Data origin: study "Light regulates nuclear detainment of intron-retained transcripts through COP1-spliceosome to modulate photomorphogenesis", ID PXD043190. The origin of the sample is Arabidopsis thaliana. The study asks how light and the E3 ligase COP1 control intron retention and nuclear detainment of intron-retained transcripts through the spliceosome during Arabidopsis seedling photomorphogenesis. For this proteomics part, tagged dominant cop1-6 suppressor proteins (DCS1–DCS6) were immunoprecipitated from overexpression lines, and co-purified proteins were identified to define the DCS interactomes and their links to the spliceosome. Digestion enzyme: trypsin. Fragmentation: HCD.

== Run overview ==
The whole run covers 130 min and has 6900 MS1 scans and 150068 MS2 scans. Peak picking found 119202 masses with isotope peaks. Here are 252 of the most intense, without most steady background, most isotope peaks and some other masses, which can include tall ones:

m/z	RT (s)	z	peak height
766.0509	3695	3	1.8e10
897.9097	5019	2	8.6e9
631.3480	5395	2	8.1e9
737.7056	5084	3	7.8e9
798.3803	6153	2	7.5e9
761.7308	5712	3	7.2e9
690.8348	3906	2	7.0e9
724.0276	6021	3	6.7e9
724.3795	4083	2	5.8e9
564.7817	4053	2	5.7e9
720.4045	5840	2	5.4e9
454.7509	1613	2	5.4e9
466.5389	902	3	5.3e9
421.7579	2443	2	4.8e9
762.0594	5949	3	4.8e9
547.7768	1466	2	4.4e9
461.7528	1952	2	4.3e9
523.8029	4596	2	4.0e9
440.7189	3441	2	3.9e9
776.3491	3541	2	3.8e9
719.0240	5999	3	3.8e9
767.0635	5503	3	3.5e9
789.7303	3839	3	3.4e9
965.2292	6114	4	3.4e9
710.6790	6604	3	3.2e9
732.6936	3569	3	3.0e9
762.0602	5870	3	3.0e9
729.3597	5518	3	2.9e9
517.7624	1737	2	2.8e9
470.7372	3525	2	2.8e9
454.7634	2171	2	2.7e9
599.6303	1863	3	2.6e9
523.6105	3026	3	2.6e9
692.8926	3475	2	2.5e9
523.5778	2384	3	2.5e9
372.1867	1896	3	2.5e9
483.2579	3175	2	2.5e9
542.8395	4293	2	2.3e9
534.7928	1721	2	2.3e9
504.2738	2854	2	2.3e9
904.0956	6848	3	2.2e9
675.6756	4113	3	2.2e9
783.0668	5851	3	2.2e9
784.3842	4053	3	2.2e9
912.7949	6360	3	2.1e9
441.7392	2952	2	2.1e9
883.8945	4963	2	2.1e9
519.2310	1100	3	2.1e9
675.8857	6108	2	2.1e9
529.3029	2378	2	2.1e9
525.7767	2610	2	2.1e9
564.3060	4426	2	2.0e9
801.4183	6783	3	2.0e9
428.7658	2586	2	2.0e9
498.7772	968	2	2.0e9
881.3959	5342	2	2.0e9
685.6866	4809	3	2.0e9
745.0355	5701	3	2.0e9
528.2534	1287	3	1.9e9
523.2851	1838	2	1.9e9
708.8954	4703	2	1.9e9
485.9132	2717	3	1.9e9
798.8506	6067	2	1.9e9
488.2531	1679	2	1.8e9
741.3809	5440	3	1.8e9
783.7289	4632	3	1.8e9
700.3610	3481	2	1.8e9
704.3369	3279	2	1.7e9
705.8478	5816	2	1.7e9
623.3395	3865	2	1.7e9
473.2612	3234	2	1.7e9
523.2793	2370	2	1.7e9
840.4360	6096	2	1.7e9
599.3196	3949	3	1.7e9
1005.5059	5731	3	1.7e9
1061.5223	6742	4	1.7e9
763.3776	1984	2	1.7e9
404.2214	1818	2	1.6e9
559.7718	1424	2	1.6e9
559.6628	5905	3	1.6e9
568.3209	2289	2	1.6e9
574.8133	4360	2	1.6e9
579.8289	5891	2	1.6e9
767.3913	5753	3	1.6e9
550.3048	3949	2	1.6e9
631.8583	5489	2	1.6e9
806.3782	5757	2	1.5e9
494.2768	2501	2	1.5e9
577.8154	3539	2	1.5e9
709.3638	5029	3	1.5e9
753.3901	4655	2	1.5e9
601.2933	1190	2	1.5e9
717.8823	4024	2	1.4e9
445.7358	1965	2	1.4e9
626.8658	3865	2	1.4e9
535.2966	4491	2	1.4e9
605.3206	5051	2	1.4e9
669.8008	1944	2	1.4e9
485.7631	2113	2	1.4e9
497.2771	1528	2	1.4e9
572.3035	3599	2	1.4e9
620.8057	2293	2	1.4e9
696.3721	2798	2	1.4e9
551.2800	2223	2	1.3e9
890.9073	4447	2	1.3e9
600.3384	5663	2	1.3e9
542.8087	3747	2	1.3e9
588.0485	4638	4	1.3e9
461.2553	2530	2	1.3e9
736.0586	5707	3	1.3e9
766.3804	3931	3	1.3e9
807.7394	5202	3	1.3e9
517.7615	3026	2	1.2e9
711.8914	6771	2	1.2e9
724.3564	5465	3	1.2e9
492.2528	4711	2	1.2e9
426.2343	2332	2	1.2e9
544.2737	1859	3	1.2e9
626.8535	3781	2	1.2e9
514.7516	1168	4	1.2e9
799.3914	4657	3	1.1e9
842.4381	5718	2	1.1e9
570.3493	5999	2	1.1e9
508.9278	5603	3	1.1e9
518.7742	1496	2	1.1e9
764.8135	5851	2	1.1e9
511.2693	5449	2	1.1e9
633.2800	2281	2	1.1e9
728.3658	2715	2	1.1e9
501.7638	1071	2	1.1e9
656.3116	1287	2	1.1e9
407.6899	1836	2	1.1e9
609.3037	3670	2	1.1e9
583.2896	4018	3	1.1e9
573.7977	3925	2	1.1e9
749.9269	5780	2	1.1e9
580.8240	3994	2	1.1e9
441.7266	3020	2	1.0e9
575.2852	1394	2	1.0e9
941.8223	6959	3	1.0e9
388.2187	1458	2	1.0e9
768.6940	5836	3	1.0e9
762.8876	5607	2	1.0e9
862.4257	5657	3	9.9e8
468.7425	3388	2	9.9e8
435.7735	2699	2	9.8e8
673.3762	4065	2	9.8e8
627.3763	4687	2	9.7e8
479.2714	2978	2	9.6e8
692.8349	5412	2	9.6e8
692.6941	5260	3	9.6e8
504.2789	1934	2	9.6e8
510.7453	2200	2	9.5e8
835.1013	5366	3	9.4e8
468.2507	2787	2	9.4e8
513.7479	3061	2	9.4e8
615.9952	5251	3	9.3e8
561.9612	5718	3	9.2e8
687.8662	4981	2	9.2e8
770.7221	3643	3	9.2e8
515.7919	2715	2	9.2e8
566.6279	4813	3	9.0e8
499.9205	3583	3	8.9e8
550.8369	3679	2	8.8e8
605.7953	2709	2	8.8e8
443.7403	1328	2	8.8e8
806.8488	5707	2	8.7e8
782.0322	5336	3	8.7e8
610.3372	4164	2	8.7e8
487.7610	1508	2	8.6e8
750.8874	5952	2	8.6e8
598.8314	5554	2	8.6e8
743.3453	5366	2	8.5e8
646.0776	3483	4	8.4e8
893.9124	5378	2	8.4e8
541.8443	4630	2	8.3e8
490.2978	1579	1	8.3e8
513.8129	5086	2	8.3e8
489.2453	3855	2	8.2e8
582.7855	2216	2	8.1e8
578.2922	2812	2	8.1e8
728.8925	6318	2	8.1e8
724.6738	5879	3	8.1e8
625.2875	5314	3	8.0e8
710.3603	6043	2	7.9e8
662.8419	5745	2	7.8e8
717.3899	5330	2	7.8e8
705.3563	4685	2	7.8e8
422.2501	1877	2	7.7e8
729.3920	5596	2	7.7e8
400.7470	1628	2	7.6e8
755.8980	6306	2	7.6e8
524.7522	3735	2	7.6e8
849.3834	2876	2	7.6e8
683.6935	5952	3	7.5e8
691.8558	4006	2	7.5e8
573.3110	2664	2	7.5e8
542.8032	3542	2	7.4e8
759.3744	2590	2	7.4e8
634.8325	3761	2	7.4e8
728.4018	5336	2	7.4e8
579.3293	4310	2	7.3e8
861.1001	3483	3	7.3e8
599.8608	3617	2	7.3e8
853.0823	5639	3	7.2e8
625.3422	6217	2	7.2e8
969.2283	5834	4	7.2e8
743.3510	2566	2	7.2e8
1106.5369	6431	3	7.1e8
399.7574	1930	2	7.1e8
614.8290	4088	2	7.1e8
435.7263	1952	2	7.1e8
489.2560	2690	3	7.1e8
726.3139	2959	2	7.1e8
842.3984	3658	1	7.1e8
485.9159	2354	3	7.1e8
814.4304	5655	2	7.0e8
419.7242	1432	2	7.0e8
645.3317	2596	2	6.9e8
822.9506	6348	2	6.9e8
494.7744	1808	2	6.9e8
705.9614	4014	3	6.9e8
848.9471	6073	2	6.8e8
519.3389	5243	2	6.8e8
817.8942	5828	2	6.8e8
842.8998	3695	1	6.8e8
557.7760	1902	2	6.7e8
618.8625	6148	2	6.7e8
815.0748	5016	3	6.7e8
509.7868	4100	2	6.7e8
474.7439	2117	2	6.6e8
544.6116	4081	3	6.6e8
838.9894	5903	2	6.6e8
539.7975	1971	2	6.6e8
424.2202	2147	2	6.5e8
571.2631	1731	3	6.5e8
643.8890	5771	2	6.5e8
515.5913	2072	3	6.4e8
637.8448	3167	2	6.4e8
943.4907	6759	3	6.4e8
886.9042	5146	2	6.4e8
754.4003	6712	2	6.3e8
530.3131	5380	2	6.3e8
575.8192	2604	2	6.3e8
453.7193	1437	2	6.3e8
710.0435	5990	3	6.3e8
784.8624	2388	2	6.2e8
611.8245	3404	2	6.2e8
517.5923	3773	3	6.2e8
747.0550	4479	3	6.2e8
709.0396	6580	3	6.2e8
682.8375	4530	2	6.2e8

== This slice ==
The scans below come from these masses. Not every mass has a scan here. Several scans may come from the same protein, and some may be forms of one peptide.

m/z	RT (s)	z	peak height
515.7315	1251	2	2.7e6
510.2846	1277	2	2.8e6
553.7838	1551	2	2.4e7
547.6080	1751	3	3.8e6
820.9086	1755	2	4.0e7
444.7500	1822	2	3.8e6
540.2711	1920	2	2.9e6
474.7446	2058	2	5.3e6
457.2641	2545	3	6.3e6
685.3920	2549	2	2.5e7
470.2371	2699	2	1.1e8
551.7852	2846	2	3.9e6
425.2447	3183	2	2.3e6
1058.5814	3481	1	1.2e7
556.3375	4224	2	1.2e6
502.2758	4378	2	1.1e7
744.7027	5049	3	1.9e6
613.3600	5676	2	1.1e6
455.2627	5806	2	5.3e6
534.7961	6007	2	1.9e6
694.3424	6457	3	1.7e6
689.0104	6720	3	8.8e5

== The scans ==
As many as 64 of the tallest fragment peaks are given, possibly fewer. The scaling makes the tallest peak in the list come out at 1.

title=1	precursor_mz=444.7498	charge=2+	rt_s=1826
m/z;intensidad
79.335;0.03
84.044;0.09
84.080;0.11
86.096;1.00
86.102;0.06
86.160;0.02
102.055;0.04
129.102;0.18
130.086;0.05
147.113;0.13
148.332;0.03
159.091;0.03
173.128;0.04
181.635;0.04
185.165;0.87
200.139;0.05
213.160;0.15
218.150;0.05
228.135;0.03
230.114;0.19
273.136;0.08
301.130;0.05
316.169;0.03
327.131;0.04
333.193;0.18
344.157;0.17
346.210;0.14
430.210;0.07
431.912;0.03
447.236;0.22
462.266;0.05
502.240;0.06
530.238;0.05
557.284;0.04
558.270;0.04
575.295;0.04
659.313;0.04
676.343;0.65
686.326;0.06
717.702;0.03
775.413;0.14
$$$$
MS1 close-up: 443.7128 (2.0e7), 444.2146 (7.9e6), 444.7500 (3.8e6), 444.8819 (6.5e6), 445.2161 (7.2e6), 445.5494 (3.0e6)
Candidates, best first:
1. LVTQNWK (confidence 99%)
Assigned peaks: y1 at 147.113, y2 at 333.193, y3 at 447.236, y4 at 575.295, y5 at 676.343, y6 at 775.413, b2 at 213.160, y1-H2O at 129.102, y1-NH3 at 130.086, y2-NH3 at 316.169, y3-NH3 at 430.210, y4-H2O at 557.284, y4-NH3 at 558.270, y5-NH3 at 659.313, a2 at 185.165, internal-TQ at 230.114, internal-NW-CO at 273.136, internal-NW at 301.130, internal-TQN at 344.157, internal-TQNW at 530.238, immonium Q-NH3 at 84.044, immonium K-NH3 at 84.080, immonium L/I at 86.096, immonium W at 159.091

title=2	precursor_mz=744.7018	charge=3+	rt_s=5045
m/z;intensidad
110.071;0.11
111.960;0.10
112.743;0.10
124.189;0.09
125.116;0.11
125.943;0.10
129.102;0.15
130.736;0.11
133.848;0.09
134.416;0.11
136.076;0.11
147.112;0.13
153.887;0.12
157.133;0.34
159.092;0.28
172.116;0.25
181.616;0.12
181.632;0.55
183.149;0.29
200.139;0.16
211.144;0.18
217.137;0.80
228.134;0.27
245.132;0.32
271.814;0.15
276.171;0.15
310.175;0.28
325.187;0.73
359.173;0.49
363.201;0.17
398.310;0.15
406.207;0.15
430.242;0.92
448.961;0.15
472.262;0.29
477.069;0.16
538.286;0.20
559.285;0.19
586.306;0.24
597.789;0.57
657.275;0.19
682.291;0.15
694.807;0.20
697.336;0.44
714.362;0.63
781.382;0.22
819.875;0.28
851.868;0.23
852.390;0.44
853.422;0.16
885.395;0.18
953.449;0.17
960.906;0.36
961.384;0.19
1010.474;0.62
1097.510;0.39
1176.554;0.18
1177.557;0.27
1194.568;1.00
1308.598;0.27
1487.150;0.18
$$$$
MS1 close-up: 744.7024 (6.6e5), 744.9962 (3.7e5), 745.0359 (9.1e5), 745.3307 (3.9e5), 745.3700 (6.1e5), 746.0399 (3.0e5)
Candidates, best first:
1. MLNLNQPLNPSGTANEEVYK (confidence 99%)
Assigned peaks: y1 at 147.112, y2 at 310.175, y4 at 538.286, y6 at 781.382, y8 at 953.449, y9 at 1010.474, y10 at 1097.510, y11 at 1194.568, y11²⁺ at 597.789, y12 at 1308.598, b2 at 245.132, b3 at 359.173, b4 at 472.262, b5 at 586.306, b6 at 714.362, y1-H2O at 129.102, y11-H2O at 1176.554, y11-NH3 at 1177.557, b6-NH3 at 697.336, a2 at 217.137, internal-PL-CO at 183.149, internal-LN-CO at 200.139, internal-PL at 211.144, internal-LN at 228.134, internal-PLN at 325.187, immonium Y at 136.076

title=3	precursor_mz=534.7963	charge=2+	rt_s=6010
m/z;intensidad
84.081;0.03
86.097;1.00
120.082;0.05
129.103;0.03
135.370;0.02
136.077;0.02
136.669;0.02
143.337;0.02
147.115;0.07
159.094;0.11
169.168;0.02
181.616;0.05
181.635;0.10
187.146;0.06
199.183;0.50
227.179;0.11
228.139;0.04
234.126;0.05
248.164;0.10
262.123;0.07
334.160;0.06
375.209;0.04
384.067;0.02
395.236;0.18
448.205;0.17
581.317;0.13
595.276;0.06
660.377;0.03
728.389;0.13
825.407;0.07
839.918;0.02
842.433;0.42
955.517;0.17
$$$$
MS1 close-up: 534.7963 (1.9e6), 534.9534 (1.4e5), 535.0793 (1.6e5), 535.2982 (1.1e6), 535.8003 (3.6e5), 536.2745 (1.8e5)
Candidates, best first:
1. ILNFWFTK (confidence 99%)
Assigned peaks: y1 at 147.115, y2 at 248.164, y3 at 395.236, y4 at 581.317, y5 at 728.389, y6 at 842.433, y7 at 955.517, b2 at 227.179, y1-H2O at 129.103, y6-NH3 at 825.407, a2 at 199.183, internal-LN at 228.139, internal-NF-CO at 234.126, internal-NF at 262.123, internal-FW at 334.160, internal-LNF at 375.209, internal-NFW at 448.205, internal-NFWF at 595.276, immonium K-NH3 at 84.081, immonium L/I at 86.097, immonium F at 120.082, immonium W at 159.094

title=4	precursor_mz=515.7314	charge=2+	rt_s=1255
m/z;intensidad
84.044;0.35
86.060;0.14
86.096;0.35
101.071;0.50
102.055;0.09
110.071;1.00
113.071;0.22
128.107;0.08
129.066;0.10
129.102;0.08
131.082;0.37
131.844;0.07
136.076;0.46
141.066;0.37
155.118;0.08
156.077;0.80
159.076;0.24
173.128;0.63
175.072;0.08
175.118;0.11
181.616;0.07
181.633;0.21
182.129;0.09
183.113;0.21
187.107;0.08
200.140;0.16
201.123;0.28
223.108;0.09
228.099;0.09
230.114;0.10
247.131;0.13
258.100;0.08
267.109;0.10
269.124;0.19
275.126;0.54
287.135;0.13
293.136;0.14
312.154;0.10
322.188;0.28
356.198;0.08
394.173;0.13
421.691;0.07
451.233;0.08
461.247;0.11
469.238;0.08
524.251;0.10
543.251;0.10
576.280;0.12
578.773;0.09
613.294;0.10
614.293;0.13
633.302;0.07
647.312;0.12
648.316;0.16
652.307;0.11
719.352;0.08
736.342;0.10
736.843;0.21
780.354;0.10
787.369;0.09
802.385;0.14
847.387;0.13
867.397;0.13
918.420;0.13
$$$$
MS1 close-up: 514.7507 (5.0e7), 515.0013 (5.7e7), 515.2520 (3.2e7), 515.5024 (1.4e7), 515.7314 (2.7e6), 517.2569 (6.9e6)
Candidates, best first:
1. YSQQSDFR (confidence 90%)
Assigned peaks: y1 at 175.118, y2 at 322.188, y4 at 524.251, y5 at 652.307, y6 at 780.354, y7 at 867.397, a2 at 223.108, immonium Q-NH3 at 84.044, immonium Q at 101.071, immonium Y at 136.076

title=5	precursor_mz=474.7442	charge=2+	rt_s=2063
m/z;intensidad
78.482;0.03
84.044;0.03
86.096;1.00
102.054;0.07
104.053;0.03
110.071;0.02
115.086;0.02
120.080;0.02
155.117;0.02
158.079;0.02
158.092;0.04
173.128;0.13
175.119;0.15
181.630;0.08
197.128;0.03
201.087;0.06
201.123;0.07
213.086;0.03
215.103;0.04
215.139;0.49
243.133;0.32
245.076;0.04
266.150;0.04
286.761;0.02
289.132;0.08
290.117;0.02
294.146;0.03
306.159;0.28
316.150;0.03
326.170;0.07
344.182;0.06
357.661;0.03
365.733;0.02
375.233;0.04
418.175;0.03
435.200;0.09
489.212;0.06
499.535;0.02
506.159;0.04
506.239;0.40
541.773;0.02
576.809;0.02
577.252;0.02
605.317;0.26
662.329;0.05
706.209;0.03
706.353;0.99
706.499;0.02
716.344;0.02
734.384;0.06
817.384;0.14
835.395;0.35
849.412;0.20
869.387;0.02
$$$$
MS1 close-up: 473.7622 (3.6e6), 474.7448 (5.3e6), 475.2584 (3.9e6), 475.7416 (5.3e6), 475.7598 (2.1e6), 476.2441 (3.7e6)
Candidates, best first:
1. IETVAEMR (confidence 99%)
Assigned peaks: y1 at 175.119, y2 at 306.159, y3 at 435.200, y4 at 506.239, y6 at 706.353, y7 at 835.395, b2 at 243.133, b3 at 344.182, y1-NH3 at 158.092, y2-NH3 at 289.132, y3-NH3 at 418.175, y4-NH3 at 489.212, y7-H2O at 817.384, b3-H2O at 326.170, a2 at 215.139, internal-TV-CO at 173.128, internal-AE at 201.087, internal-TV at 201.123, immonium E-H2O at 84.044, immonium L/I at 86.096, immonium E at 102.054, immonium M at 104.053

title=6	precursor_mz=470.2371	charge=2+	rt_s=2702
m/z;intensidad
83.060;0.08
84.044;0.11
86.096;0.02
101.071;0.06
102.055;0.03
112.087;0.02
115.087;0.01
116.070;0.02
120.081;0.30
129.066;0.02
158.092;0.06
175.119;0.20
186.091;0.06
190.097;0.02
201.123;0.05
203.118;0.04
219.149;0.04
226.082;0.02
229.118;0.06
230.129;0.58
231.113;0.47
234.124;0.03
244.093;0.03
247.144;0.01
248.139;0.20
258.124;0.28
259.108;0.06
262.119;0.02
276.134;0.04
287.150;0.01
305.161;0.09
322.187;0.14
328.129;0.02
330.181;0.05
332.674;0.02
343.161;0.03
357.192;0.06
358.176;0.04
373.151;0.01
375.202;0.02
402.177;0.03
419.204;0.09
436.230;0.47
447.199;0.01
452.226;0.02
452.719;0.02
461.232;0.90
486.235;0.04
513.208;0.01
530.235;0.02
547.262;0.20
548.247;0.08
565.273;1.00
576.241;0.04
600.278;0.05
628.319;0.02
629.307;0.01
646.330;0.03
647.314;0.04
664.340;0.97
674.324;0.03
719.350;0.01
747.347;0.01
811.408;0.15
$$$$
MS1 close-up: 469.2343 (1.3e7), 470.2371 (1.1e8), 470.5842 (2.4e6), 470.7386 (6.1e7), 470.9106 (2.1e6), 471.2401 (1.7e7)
Candidates, best first:
1. QFVENFR (confidence 99%)
Assigned peaks: y1 at 175.119, y2 at 322.187, y3 at 436.230, y4 at 565.273, y5 at 664.340, y5²⁺ at 332.674, y6 at 811.408, b2 at 276.134, b3 at 375.202, y1-NH3 at 158.092, y2-NH3 at 305.161, y3-NH3 at 419.204, y4-H2O at 547.262, y4-NH3 at 548.247, y5-H2O at 646.330, y5-NH3 at 647.314, b2-H2O at 258.124, b2-NH3 at 259.108, b3-H2O at 357.192, b3-NH3 at 358.176, b4-H2O at 486.235, b5-H2O at 600.278, b6-H2O at 747.347, a1 at 101.071, a2 at 248.139, prec-H2O²⁺ at 461.232, internal-VE-CO at 201.123, internal-FV-CO at 219.149, internal-EN-H2O at 226.082, internal-VE at 229.118, internal-NF-CO at 234.124, internal-EN at 244.093, internal-FV at 247.144, internal-NF at 262.119, internal-VEN at 343.161, immonium E-H2O at 84.044, immonium E at 102.055, immonium R-NH3 at 112.087, immonium F at 120.081

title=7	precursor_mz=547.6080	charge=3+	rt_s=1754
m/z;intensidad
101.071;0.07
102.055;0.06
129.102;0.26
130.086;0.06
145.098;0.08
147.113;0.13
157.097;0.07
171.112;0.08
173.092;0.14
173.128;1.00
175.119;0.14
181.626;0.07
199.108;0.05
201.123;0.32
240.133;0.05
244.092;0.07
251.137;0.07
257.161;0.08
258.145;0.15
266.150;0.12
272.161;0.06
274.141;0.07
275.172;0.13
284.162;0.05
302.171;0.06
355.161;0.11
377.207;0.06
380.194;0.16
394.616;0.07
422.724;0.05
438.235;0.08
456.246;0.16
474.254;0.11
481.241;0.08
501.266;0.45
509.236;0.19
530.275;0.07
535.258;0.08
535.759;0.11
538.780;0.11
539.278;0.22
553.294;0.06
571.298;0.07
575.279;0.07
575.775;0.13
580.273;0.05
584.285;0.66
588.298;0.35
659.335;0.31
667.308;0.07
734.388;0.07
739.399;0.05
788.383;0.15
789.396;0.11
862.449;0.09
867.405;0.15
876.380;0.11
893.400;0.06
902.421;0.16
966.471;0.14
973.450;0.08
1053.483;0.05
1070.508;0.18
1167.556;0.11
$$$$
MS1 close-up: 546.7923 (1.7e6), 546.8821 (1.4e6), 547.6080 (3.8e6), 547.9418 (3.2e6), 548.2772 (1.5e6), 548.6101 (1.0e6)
Candidates, best first:
1. TVTATPPANEASPEQK (confidence 99%)
Assigned peaks: y1 at 147.113, y2 at 275.172, y4 at 501.266, y4²⁺ at 251.137, y5 at 588.298, y6 at 659.335, y7 at 788.383, y8 at 902.421, y9 at 973.450, y10 at 1070.508, y10²⁺ at 535.759, y11 at 1167.556, y11²⁺ at 584.285, b2 at 201.123, b3 at 302.171, b5 at 474.254, b8 at 739.399, y1-H2O at 129.102, y1-NH3 at 130.086, y2-H2O at 257.161, y2-NH3 at 258.145, y10-NH3 at 1053.483, y11-H2O²⁺ at 575.279, y11-NH3²⁺ at 575.775, b3-H2O at 284.162, b5-H2O at 456.246, b6-H2O at 553.294, a2 at 173.128, internal-TA-CO at 145.098, internal-TP-CO at 171.112, internal-TA at 173.092, internal-TP at 199.108, internal-NE at 244.092, internal-PPA at 266.150, internal-VTA at 272.161, internal-TAT at 274.141, internal-PEQ at 355.161, internal-PPAN at 380.194, internal-PPANE at 509.236, internal-PPANEA at 580.273, immonium Q at 101.071, immonium E at 102.055

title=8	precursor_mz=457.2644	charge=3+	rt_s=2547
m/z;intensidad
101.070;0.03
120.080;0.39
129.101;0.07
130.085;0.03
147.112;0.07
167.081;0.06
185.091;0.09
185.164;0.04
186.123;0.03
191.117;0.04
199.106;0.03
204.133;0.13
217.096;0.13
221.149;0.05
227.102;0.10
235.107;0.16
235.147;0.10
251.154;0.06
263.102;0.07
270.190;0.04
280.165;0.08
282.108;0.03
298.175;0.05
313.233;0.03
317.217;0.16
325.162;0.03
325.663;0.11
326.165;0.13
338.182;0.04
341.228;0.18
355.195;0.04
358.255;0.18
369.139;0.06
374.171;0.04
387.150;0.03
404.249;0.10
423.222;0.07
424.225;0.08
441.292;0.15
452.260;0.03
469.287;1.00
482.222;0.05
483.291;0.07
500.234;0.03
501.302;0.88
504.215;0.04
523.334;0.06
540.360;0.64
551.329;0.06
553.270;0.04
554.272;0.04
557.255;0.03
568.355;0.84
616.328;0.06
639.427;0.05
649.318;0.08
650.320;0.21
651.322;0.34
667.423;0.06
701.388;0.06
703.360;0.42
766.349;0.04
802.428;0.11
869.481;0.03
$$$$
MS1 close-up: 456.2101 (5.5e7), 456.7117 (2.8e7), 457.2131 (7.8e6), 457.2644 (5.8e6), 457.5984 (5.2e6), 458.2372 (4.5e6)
Candidates, best first:
1. RLAQVVSDPSLGK (confidence 99%)
Assigned peaks: y1 at 147.112, y2 at 204.133, y3 at 317.217, y4 at 404.249, y5 at 501.302, y5²⁺ at 251.154, y6 at 616.328, y7 at 703.360, y8 at 802.428, b2 at 270.190, b3 at 341.228, b4 at 469.287, b4²⁺ at 235.147, b5 at 568.355, b6 at 667.423, b8 at 869.481, y1-H2O at 129.101, y1-NH3 at 130.085, y2-H2O at 186.123, y5-H2O at 483.291, b4-NH3 at 452.260, b5-NH3 at 551.329, a3 at 313.233, a4 at 441.292, a5 at 540.360, a6 at 639.427, internal-PS-H2O at 167.081, internal-PS at 185.091, internal-PSL-H2O at 280.165, internal-PSL at 298.175, internal-PSLG at 355.195, internal-SDPS at 387.150, immonium Q at 101.070

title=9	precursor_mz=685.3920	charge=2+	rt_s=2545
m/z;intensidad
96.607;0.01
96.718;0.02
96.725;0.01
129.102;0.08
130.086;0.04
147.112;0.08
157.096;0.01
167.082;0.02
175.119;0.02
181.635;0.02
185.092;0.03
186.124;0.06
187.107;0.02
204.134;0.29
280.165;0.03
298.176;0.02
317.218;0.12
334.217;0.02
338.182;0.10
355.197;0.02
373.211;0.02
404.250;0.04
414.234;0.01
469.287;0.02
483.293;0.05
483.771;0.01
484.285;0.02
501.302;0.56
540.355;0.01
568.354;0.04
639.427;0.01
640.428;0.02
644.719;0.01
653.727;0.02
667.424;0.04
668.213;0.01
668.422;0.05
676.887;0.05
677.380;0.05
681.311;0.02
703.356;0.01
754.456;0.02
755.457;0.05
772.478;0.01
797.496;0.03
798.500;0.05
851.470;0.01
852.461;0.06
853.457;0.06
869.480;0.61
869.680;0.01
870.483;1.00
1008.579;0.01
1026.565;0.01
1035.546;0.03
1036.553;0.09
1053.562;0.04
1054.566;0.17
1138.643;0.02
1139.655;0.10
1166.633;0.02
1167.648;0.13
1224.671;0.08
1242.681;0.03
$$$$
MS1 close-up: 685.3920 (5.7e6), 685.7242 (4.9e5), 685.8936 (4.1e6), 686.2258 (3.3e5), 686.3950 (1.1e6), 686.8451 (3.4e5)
Same neutral mass as scan 8, at another charge and at about the same time. Recurring here: scan 8's b6, b8, y1, y2, y3, y4, y5 and y7.
Candidates, best first:
1. RLAQVVSDPSLGK (confidence 99%)
Assigned peaks: y1 at 147.112, y2 at 204.134, y3 at 317.218, y4 at 404.250, y5 at 501.302, y7 at 703.356, b4 at 469.287, b5 at 568.354, b6 at 667.424, b6²⁺ at 334.217, b7 at 754.456, b8 at 869.480, b9²⁺ at 483.771, b10 at 1053.562, y1-H2O at 129.102, y1-NH3 at 130.086, y2-H2O at 186.124, y2-NH3 at 187.107, y5-H2O at 483.293, b8-H2O at 851.470, b8-NH3 at 852.461, a6 at 639.427, internal-PS-CO at 157.096, internal-PS-H2O at 167.082, internal-PS at 185.092, internal-PSL-H2O at 280.165, internal-PSL at 298.176, internal-PSLG at 355.197, internal-QVVS at 414.234, b8-NH3 isotope at 853.457

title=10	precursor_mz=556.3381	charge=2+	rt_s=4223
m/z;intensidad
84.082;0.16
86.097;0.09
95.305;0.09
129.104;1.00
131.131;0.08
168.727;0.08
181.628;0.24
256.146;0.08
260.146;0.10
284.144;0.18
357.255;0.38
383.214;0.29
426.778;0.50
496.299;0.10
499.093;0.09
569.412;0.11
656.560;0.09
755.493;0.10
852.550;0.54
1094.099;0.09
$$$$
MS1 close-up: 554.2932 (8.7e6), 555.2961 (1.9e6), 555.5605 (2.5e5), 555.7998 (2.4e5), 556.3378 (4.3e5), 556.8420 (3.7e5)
Candidates, best first:
1. MKPWVIPIK (confidence 99%)
Assigned peaks: y3 at 357.255, y5 at 569.412, y6 at 755.493, y7 at 852.550, y7²⁺ at 426.778, b2 at 260.146, y1-H2O at 129.104, internal-PW-CO at 256.146, internal-PW at 284.144, internal-PWV at 383.214, internal-PWVI at 496.299, immonium K-NH3 at 84.082, immonium L/I at 86.097

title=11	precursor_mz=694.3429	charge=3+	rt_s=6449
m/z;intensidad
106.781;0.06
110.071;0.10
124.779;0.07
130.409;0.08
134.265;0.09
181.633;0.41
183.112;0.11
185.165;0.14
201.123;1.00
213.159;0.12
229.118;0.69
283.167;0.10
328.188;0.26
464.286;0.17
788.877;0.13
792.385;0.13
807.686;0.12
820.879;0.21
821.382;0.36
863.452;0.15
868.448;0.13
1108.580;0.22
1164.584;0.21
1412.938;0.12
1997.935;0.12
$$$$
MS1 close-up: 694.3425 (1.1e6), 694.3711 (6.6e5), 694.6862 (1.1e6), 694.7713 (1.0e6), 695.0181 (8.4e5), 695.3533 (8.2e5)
Candidates, best first:
1. DIVIGSGM[Oxidation]QGPFDHFFGLK (confidence 90%)
Assigned peaks: y4 at 464.286, y7 at 863.452, y10 at 1164.584, y15²⁺ at 820.879, b2 at 229.118, b3 at 328.188, y15-CH4SO²⁺ at 788.877, a2 at 201.123, internal-IV-CO at 185.165, internal-IV at 213.159, immonium H at 110.071, y15²⁺ isotope at 821.382

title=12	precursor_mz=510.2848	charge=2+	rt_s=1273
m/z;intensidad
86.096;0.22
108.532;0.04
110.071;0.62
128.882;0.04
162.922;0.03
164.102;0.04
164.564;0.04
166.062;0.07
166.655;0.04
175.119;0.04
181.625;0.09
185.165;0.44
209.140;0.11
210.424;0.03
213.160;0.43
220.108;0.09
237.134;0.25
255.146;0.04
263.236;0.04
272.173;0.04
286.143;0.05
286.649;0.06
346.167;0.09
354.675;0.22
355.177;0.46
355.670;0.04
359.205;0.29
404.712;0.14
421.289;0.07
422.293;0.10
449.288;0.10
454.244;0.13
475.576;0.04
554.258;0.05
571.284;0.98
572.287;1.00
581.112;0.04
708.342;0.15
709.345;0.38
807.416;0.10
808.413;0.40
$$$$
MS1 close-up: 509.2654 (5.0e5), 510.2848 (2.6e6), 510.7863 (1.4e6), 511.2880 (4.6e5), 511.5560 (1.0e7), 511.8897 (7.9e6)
Candidates, best first:
1. IVVHPDSPR (confidence 99%)
Assigned peaks: y1 at 175.119, y2 at 272.173, y3 at 359.205, y5 at 571.284, y5²⁺ at 286.143, y6 at 708.342, y6²⁺ at 354.675, y7 at 807.416, b2 at 213.160, b4 at 449.288, y2-NH3 at 255.146, y5-NH3 at 554.258, a2 at 185.165, internal-VH-CO at 209.140, internal-VH at 237.134, immonium L/I at 86.096, immonium H at 110.071

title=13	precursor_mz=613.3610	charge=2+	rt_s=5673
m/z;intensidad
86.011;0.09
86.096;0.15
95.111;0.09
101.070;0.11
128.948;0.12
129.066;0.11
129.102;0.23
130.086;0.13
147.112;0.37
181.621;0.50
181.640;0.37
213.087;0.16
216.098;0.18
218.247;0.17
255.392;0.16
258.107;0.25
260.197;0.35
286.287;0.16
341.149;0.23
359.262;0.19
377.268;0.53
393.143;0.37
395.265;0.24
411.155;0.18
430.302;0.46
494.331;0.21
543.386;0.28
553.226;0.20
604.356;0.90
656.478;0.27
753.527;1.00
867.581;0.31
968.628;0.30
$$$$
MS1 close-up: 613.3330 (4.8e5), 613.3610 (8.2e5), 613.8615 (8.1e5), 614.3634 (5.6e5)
Candidates, best first:
1. QETNPLLAVLK (confidence 99%)
Assigned peaks: y1 at 147.112, y2 at 260.197, y3 at 359.262, y4 at 430.302, y5 at 543.386, y6 at 656.478, y7 at 753.527, y7²⁺ at 377.268, y8 at 867.581, y9 at 968.628, b2 at 258.107, y1-H2O at 129.102, y1-NH3 at 130.086, b3-H2O at 341.149, b5-NH3 at 553.226, a1 at 101.070, prec-H2O²⁺ at 604.356, internal-TN at 216.098, internal-PLLA at 395.265, internal-PLLAV at 494.331, immonium L/I at 86.096

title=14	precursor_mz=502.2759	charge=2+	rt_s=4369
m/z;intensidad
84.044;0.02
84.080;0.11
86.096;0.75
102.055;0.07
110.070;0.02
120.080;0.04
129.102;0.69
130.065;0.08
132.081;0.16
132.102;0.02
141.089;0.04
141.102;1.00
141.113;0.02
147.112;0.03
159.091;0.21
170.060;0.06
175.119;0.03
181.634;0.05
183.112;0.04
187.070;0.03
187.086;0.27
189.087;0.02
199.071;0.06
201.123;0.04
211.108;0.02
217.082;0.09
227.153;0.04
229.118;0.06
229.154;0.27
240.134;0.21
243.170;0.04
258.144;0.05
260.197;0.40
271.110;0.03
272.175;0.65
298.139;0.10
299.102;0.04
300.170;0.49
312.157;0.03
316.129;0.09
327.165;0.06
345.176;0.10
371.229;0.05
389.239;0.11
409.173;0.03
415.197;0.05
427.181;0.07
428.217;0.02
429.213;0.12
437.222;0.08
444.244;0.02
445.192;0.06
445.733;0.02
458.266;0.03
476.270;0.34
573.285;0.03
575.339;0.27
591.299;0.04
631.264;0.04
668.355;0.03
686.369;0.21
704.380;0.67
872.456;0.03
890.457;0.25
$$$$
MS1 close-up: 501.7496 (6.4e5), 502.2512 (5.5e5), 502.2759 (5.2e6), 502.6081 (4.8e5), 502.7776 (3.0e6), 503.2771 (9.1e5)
Candidates, best first:
1. LWEVSEKL (confidence 99%)
Assigned peaks: y1 at 132.102, y2 at 260.197, y3 at 389.239, y4 at 476.270, y5 at 575.339, y6 at 704.380, y7 at 890.457, y7²⁺ at 445.733, b2 at 300.170, b3 at 429.213, b7 at 872.456, y2-NH3 at 243.170, y3-H2O at 371.229, y6-H2O at 686.369, y7-NH3²⁺ at 437.222, b7-NH3²⁺ at 428.217, a2 at 272.175, internal-SE-CO at 189.087, internal-SE-H2O at 199.071, internal-EV-CO at 201.123, internal-EV-H2O at 211.108, internal-SE at 217.082, internal-EV at 229.118, internal-EK-H2O at 240.134, internal-EK at 258.144, internal-WE at 316.129, internal-SEK-H2O at 327.165, internal-SEK at 345.176, internal-WEV at 415.197, internal-VSEK at 444.244, internal-EVSE at 445.192, immonium E-H2O at 84.044, immonium K-NH3 at 84.080, immonium L/I at 86.096, immonium E at 102.055, immonium W at 159.091

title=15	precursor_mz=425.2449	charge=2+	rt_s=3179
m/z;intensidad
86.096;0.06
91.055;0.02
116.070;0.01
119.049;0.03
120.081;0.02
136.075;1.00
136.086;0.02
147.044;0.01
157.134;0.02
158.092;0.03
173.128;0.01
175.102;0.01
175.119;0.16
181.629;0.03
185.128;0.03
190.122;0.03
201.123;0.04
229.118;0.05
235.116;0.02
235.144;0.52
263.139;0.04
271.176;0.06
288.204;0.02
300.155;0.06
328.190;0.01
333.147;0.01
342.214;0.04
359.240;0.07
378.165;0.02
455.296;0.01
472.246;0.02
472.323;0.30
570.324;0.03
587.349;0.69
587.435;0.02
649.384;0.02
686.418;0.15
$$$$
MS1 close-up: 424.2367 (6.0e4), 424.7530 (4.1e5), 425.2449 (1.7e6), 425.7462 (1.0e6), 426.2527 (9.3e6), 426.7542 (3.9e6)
Candidates, best first:
1. YVDLALR (confidence 99%)
Assigned peaks: y1 at 175.119, y2 at 288.204, y3 at 359.240, y4 at 472.323, y5 at 587.349, y6 at 686.418, b2 at 263.139, b3 at 378.165, y1-NH3 at 158.092, y2-NH3 at 271.176, y3-NH3 at 342.214, y4-NH3 at 455.296, y5-NH3 at 570.324, a2 at 235.144, internal-LA-CO at 157.134, internal-LA at 185.128, internal-DL-CO at 201.123, internal-DL at 229.118, internal-DLA at 300.155, immonium L/I at 86.096, immonium Y at 136.075

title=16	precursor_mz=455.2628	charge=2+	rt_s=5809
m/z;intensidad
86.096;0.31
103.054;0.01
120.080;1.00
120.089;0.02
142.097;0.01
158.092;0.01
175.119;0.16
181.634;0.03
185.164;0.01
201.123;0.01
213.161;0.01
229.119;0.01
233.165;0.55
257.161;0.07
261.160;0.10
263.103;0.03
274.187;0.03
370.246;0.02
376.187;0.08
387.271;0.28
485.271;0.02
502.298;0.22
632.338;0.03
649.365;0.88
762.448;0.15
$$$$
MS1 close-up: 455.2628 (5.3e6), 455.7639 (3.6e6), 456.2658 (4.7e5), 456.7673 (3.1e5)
Candidates, best first:
1. FLFDIVR (confidence 99%)
Assigned peaks: y1 at 175.119, y2 at 274.187, y3 at 387.271, y4 at 502.298, y5 at 649.365, y6 at 762.448, b2 at 261.160, y1-NH3 at 158.092, y2-NH3 at 257.161, y3-NH3 at 370.246, y4-NH3 at 485.271, y5-NH3 at 632.338, a2 at 233.165, internal-IV-CO at 185.164, internal-DI-CO at 201.123, internal-IV at 213.161, internal-DI at 229.119, internal-FD at 263.103, internal-LFD at 376.187, immonium L/I at 86.096, immonium F at 120.080

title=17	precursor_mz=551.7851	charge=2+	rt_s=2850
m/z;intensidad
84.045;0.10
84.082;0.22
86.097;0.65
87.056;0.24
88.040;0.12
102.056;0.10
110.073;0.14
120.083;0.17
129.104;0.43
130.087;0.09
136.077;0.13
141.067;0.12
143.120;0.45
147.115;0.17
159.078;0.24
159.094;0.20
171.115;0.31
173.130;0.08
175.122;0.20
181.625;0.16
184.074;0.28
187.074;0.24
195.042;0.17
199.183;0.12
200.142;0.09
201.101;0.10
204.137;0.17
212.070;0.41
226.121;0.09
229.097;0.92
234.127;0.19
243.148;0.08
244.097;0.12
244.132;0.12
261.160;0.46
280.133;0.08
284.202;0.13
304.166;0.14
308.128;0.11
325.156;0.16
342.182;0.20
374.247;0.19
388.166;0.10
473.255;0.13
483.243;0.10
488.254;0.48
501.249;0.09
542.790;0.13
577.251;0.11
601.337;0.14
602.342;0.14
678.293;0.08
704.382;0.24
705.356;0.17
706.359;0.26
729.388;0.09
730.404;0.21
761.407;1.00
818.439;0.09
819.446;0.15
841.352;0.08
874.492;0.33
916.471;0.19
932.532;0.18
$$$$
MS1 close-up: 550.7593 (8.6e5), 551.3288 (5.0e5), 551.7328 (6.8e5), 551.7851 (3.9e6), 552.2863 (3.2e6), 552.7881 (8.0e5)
Candidates, best first:
1. NNLGGSWINK (confidence 99%)
Assigned peaks: y1 at 147.115, y2 at 261.160, y3 at 374.247, y6 at 704.382, y7 at 761.407, y8 at 874.492, b2 at 229.097, b3 at 342.182, y1-H2O at 129.104, y1-NH3 at 130.087, y2-H2O at 243.148, y2-NH3 at 244.132, b2-NH3 at 212.070, b3-NH3 at 325.156, a1 at 87.056, a2 at 201.101, prec-H2O²⁺ at 542.790, internal-LG-CO at 143.120, internal-LG at 171.115, internal-GGSW at 388.166, immonium K-NH3 at 84.082, immonium L/I at 86.097, immonium W at 159.094

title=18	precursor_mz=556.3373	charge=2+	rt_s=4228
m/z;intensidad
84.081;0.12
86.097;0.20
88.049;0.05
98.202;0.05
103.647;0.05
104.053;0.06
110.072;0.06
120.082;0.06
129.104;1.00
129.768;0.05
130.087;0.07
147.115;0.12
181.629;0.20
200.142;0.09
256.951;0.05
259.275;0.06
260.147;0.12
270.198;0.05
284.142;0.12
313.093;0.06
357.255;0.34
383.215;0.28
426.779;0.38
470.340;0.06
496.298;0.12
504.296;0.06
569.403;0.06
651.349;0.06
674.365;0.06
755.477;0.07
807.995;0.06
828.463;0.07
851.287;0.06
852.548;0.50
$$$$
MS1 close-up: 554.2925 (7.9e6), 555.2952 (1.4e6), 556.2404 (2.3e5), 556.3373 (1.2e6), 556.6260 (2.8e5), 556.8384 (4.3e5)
The same precursor as scan 10 and at about the same time. Recurring here: scan 10's b2, y3, y5, y7 and y7²⁺.
Candidates, best first:
1. MKPWVIPIK (confidence 99%)
Assigned peaks: y1 at 147.115, y3 at 357.255, y4 at 470.340, y5 at 569.403, y7 at 852.548, y7²⁺ at 426.779, b2 at 260.147, y1-H2O at 129.104, y1-NH3 at 130.087, internal-PW at 284.142, internal-PWV at 383.215, internal-PWVI at 496.298, immonium K-NH3 at 84.081, immonium L/I at 86.097, immonium M at 104.053

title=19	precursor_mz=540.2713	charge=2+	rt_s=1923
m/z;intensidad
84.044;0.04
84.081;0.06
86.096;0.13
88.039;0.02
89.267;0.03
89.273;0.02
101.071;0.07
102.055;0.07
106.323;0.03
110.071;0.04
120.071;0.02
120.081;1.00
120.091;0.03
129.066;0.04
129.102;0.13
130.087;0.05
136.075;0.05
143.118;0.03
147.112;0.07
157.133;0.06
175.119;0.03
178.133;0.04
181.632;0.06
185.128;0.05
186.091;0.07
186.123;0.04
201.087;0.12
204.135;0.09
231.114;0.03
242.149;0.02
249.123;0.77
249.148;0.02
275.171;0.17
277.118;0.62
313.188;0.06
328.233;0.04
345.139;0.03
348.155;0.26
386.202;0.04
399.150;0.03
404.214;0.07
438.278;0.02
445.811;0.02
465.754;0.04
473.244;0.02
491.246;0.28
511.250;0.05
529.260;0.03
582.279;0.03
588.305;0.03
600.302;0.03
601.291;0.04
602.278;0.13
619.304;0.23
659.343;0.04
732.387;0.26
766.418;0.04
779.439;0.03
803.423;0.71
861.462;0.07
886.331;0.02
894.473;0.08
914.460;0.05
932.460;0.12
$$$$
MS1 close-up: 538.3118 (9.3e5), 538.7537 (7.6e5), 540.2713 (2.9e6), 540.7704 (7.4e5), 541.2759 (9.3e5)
Candidates, best first:
1. FEALQSEAGK (confidence 99%)
Assigned peaks: y1 at 147.112, y2 at 204.135, y3 at 275.171, y4 at 404.214, y5 at 491.246, y6 at 619.304, y7 at 732.387, y8 at 803.423, y9 at 932.460, b2 at 277.118, b3 at 348.155, y1-H2O at 129.102, y1-NH3 at 130.087, y2-H2O at 186.123, y4-H2O at 386.202, y6-H2O at 601.291, y6-NH3 at 602.278, y9-H2O at 914.460, a2 at 249.123, internal-AG at 129.066, internal-AL-CO at 157.133, internal-AL at 185.128, internal-EA at 201.087, internal-LQ at 242.149, internal-ALQ at 313.188, internal-QSE at 345.139, immonium E-H2O at 84.044, immonium K-NH3 at 84.081, immonium L/I at 86.096, immonium Q at 101.071, immonium E at 102.055, immonium F at 120.081

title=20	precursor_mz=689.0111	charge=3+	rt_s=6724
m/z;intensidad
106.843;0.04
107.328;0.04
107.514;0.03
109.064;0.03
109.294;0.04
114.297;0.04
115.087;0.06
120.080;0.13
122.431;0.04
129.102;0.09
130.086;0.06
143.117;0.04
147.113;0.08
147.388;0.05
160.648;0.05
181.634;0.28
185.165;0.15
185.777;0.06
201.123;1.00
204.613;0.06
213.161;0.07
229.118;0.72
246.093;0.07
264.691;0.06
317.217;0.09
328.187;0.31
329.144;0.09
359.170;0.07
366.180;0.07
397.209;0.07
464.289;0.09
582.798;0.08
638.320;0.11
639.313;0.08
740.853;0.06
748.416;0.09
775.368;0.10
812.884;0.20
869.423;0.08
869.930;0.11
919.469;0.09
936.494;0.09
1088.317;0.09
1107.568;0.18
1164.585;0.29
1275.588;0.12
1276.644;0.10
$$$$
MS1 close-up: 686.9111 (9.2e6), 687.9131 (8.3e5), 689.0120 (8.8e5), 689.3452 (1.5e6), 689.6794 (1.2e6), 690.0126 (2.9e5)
Compared with scan 11, the neutral mass is about 16.00 Da lighter. The peaks in common include that scan's b2, b3, y4 and y10. Moved by the same mass, divided by the ion's charge: scan 11's y15²⁺ to 812.884.
Candidates, best first:
1. DIVIGSGMQGPFDHFFGLK (confidence 99%)
Assigned peaks: y1 at 147.113, y3 at 317.217, y4 at 464.289, y6 at 748.416, y9 at 1107.568, y10 at 1164.585, y10²⁺ at 582.798, y13²⁺ at 740.853, y15²⁺ at 812.884, y16²⁺ at 869.423, b2 at 229.118, b3 at 328.187, y1-H2O at 129.102, y1-NH3 at 130.086, y11-NH3²⁺ at 638.320, y14-H2O²⁺ at 775.368, a2 at 201.123, internal-IV-CO at 185.165, internal-IV at 213.161, immonium F at 120.080, y16²⁺ isotope at 869.930

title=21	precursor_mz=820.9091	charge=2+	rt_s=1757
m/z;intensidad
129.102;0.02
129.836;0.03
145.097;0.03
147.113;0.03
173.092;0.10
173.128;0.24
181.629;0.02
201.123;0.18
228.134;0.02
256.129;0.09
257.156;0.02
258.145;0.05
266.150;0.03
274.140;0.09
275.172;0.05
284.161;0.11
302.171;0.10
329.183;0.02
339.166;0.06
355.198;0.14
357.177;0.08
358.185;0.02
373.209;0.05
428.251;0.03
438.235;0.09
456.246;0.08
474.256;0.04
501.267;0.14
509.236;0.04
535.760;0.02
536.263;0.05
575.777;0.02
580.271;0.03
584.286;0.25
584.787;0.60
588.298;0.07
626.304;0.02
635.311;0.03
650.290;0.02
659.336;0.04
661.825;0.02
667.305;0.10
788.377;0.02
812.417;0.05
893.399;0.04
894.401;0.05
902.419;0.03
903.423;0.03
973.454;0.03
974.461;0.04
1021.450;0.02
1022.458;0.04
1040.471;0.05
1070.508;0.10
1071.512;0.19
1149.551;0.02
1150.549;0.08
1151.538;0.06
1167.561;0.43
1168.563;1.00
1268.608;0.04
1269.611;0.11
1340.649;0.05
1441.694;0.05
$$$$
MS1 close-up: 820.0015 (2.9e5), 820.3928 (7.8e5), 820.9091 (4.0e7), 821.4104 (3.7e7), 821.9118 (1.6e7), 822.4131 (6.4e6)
Same neutral mass as scan 7, at another charge and at about the same time. Shared peaks include that scan's y6, y7, y8, y9, y10, y10²⁺, y11 and y11²⁺.
Candidates, best first:
1. TVTATPPANEASPEQK (confidence 99%)
Assigned peaks: y1 at 147.113, y2 at 275.172, y4 at 501.267, y5 at 588.298, y6 at 659.336, y7 at 788.377, y8 at 902.419, y9 at 973.454, y10 at 1070.508, y10²⁺ at 535.760, y11 at 1167.561, y11²⁺ at 584.286, y12 at 1268.608, b2 at 201.123, b3 at 302.171, b4 at 373.209, b5 at 474.256, y1-H2O at 129.102, y2-NH3 at 258.145, y11-H2O at 1149.551, y11-NH3²⁺ at 575.777, b3-H2O at 284.161, b4-H2O at 355.198, b5-H2O at 456.246, a2 at 173.128, internal-TA-CO at 145.097, internal-TA at 173.092, internal-ASP at 256.129, internal-PPA at 266.150, internal-TAT at 274.140, internal-PPANE at 509.236, internal-PPANEA at 580.271

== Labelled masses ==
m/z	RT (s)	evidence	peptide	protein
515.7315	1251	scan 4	YSQQSDFR	TIC214
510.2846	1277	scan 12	IVVHPDSPR	PFK1
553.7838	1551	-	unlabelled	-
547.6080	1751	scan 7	TVTATPPANEASPEQK	PORC
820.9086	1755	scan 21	TVTATPPANEASPEQK	PORC
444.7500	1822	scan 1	LVTQNWK	TIC214
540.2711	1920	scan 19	FEALQSEAGK	At1g52590
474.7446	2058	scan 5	IETVAEMR	TH1
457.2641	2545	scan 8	RLAQVVSDPSLGK	PORC
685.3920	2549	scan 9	RLAQVVSDPSLGK	PORC
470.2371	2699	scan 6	QFVENFR	PORC
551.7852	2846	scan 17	NNLGGSWINK	TIC214
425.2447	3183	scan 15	YVDLALR	HPCA1
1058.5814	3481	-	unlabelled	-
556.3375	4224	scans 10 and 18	MKPWVIPIK	TIC214
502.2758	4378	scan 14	LWEVSEKL	PORC
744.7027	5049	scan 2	MLNLNQPLNPSGTANEEVYK	SLY1
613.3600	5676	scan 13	QETNPLLAVLK	very-long-chain 3-oxoacyl-CoA synthase (A0A7G2ES50)
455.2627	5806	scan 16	FLFDIVR	TIC214
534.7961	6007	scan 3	ILNFWFTK	TIC214
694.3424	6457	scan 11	DIVIGSGM[Oxidation]QGPFDHFFGLK	TH1
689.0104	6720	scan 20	DIVIGSGMQGPFDHFFGLK	TH1

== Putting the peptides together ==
- Scans 1, 3, 4, 10, 16, 17 and 18: 6 peptides of Protein TIC 214 (TIC214, P56785). These scans cover residues 513-522, 576-582, 673-680, 1237-1243, 1348-1355 and 1432-1440 of its 1786 residues.
- Scans 5, 11 and 20: 2 peptides of Thiamine biosynthetic bifunctional enzyme TH1, chloroplastic (TH1, Q5M731). These scans cover residues 179-186 and 277-295 of its 522 residues.
- Scans 6, 7, 8, 9, 14 and 21: 4 peptides of Protochlorophyllide reductase C, chloroplastic (PORC, O48741). These scans cover residues 69-84, 156-162, 347-359 and 390-397 of its 401 residues.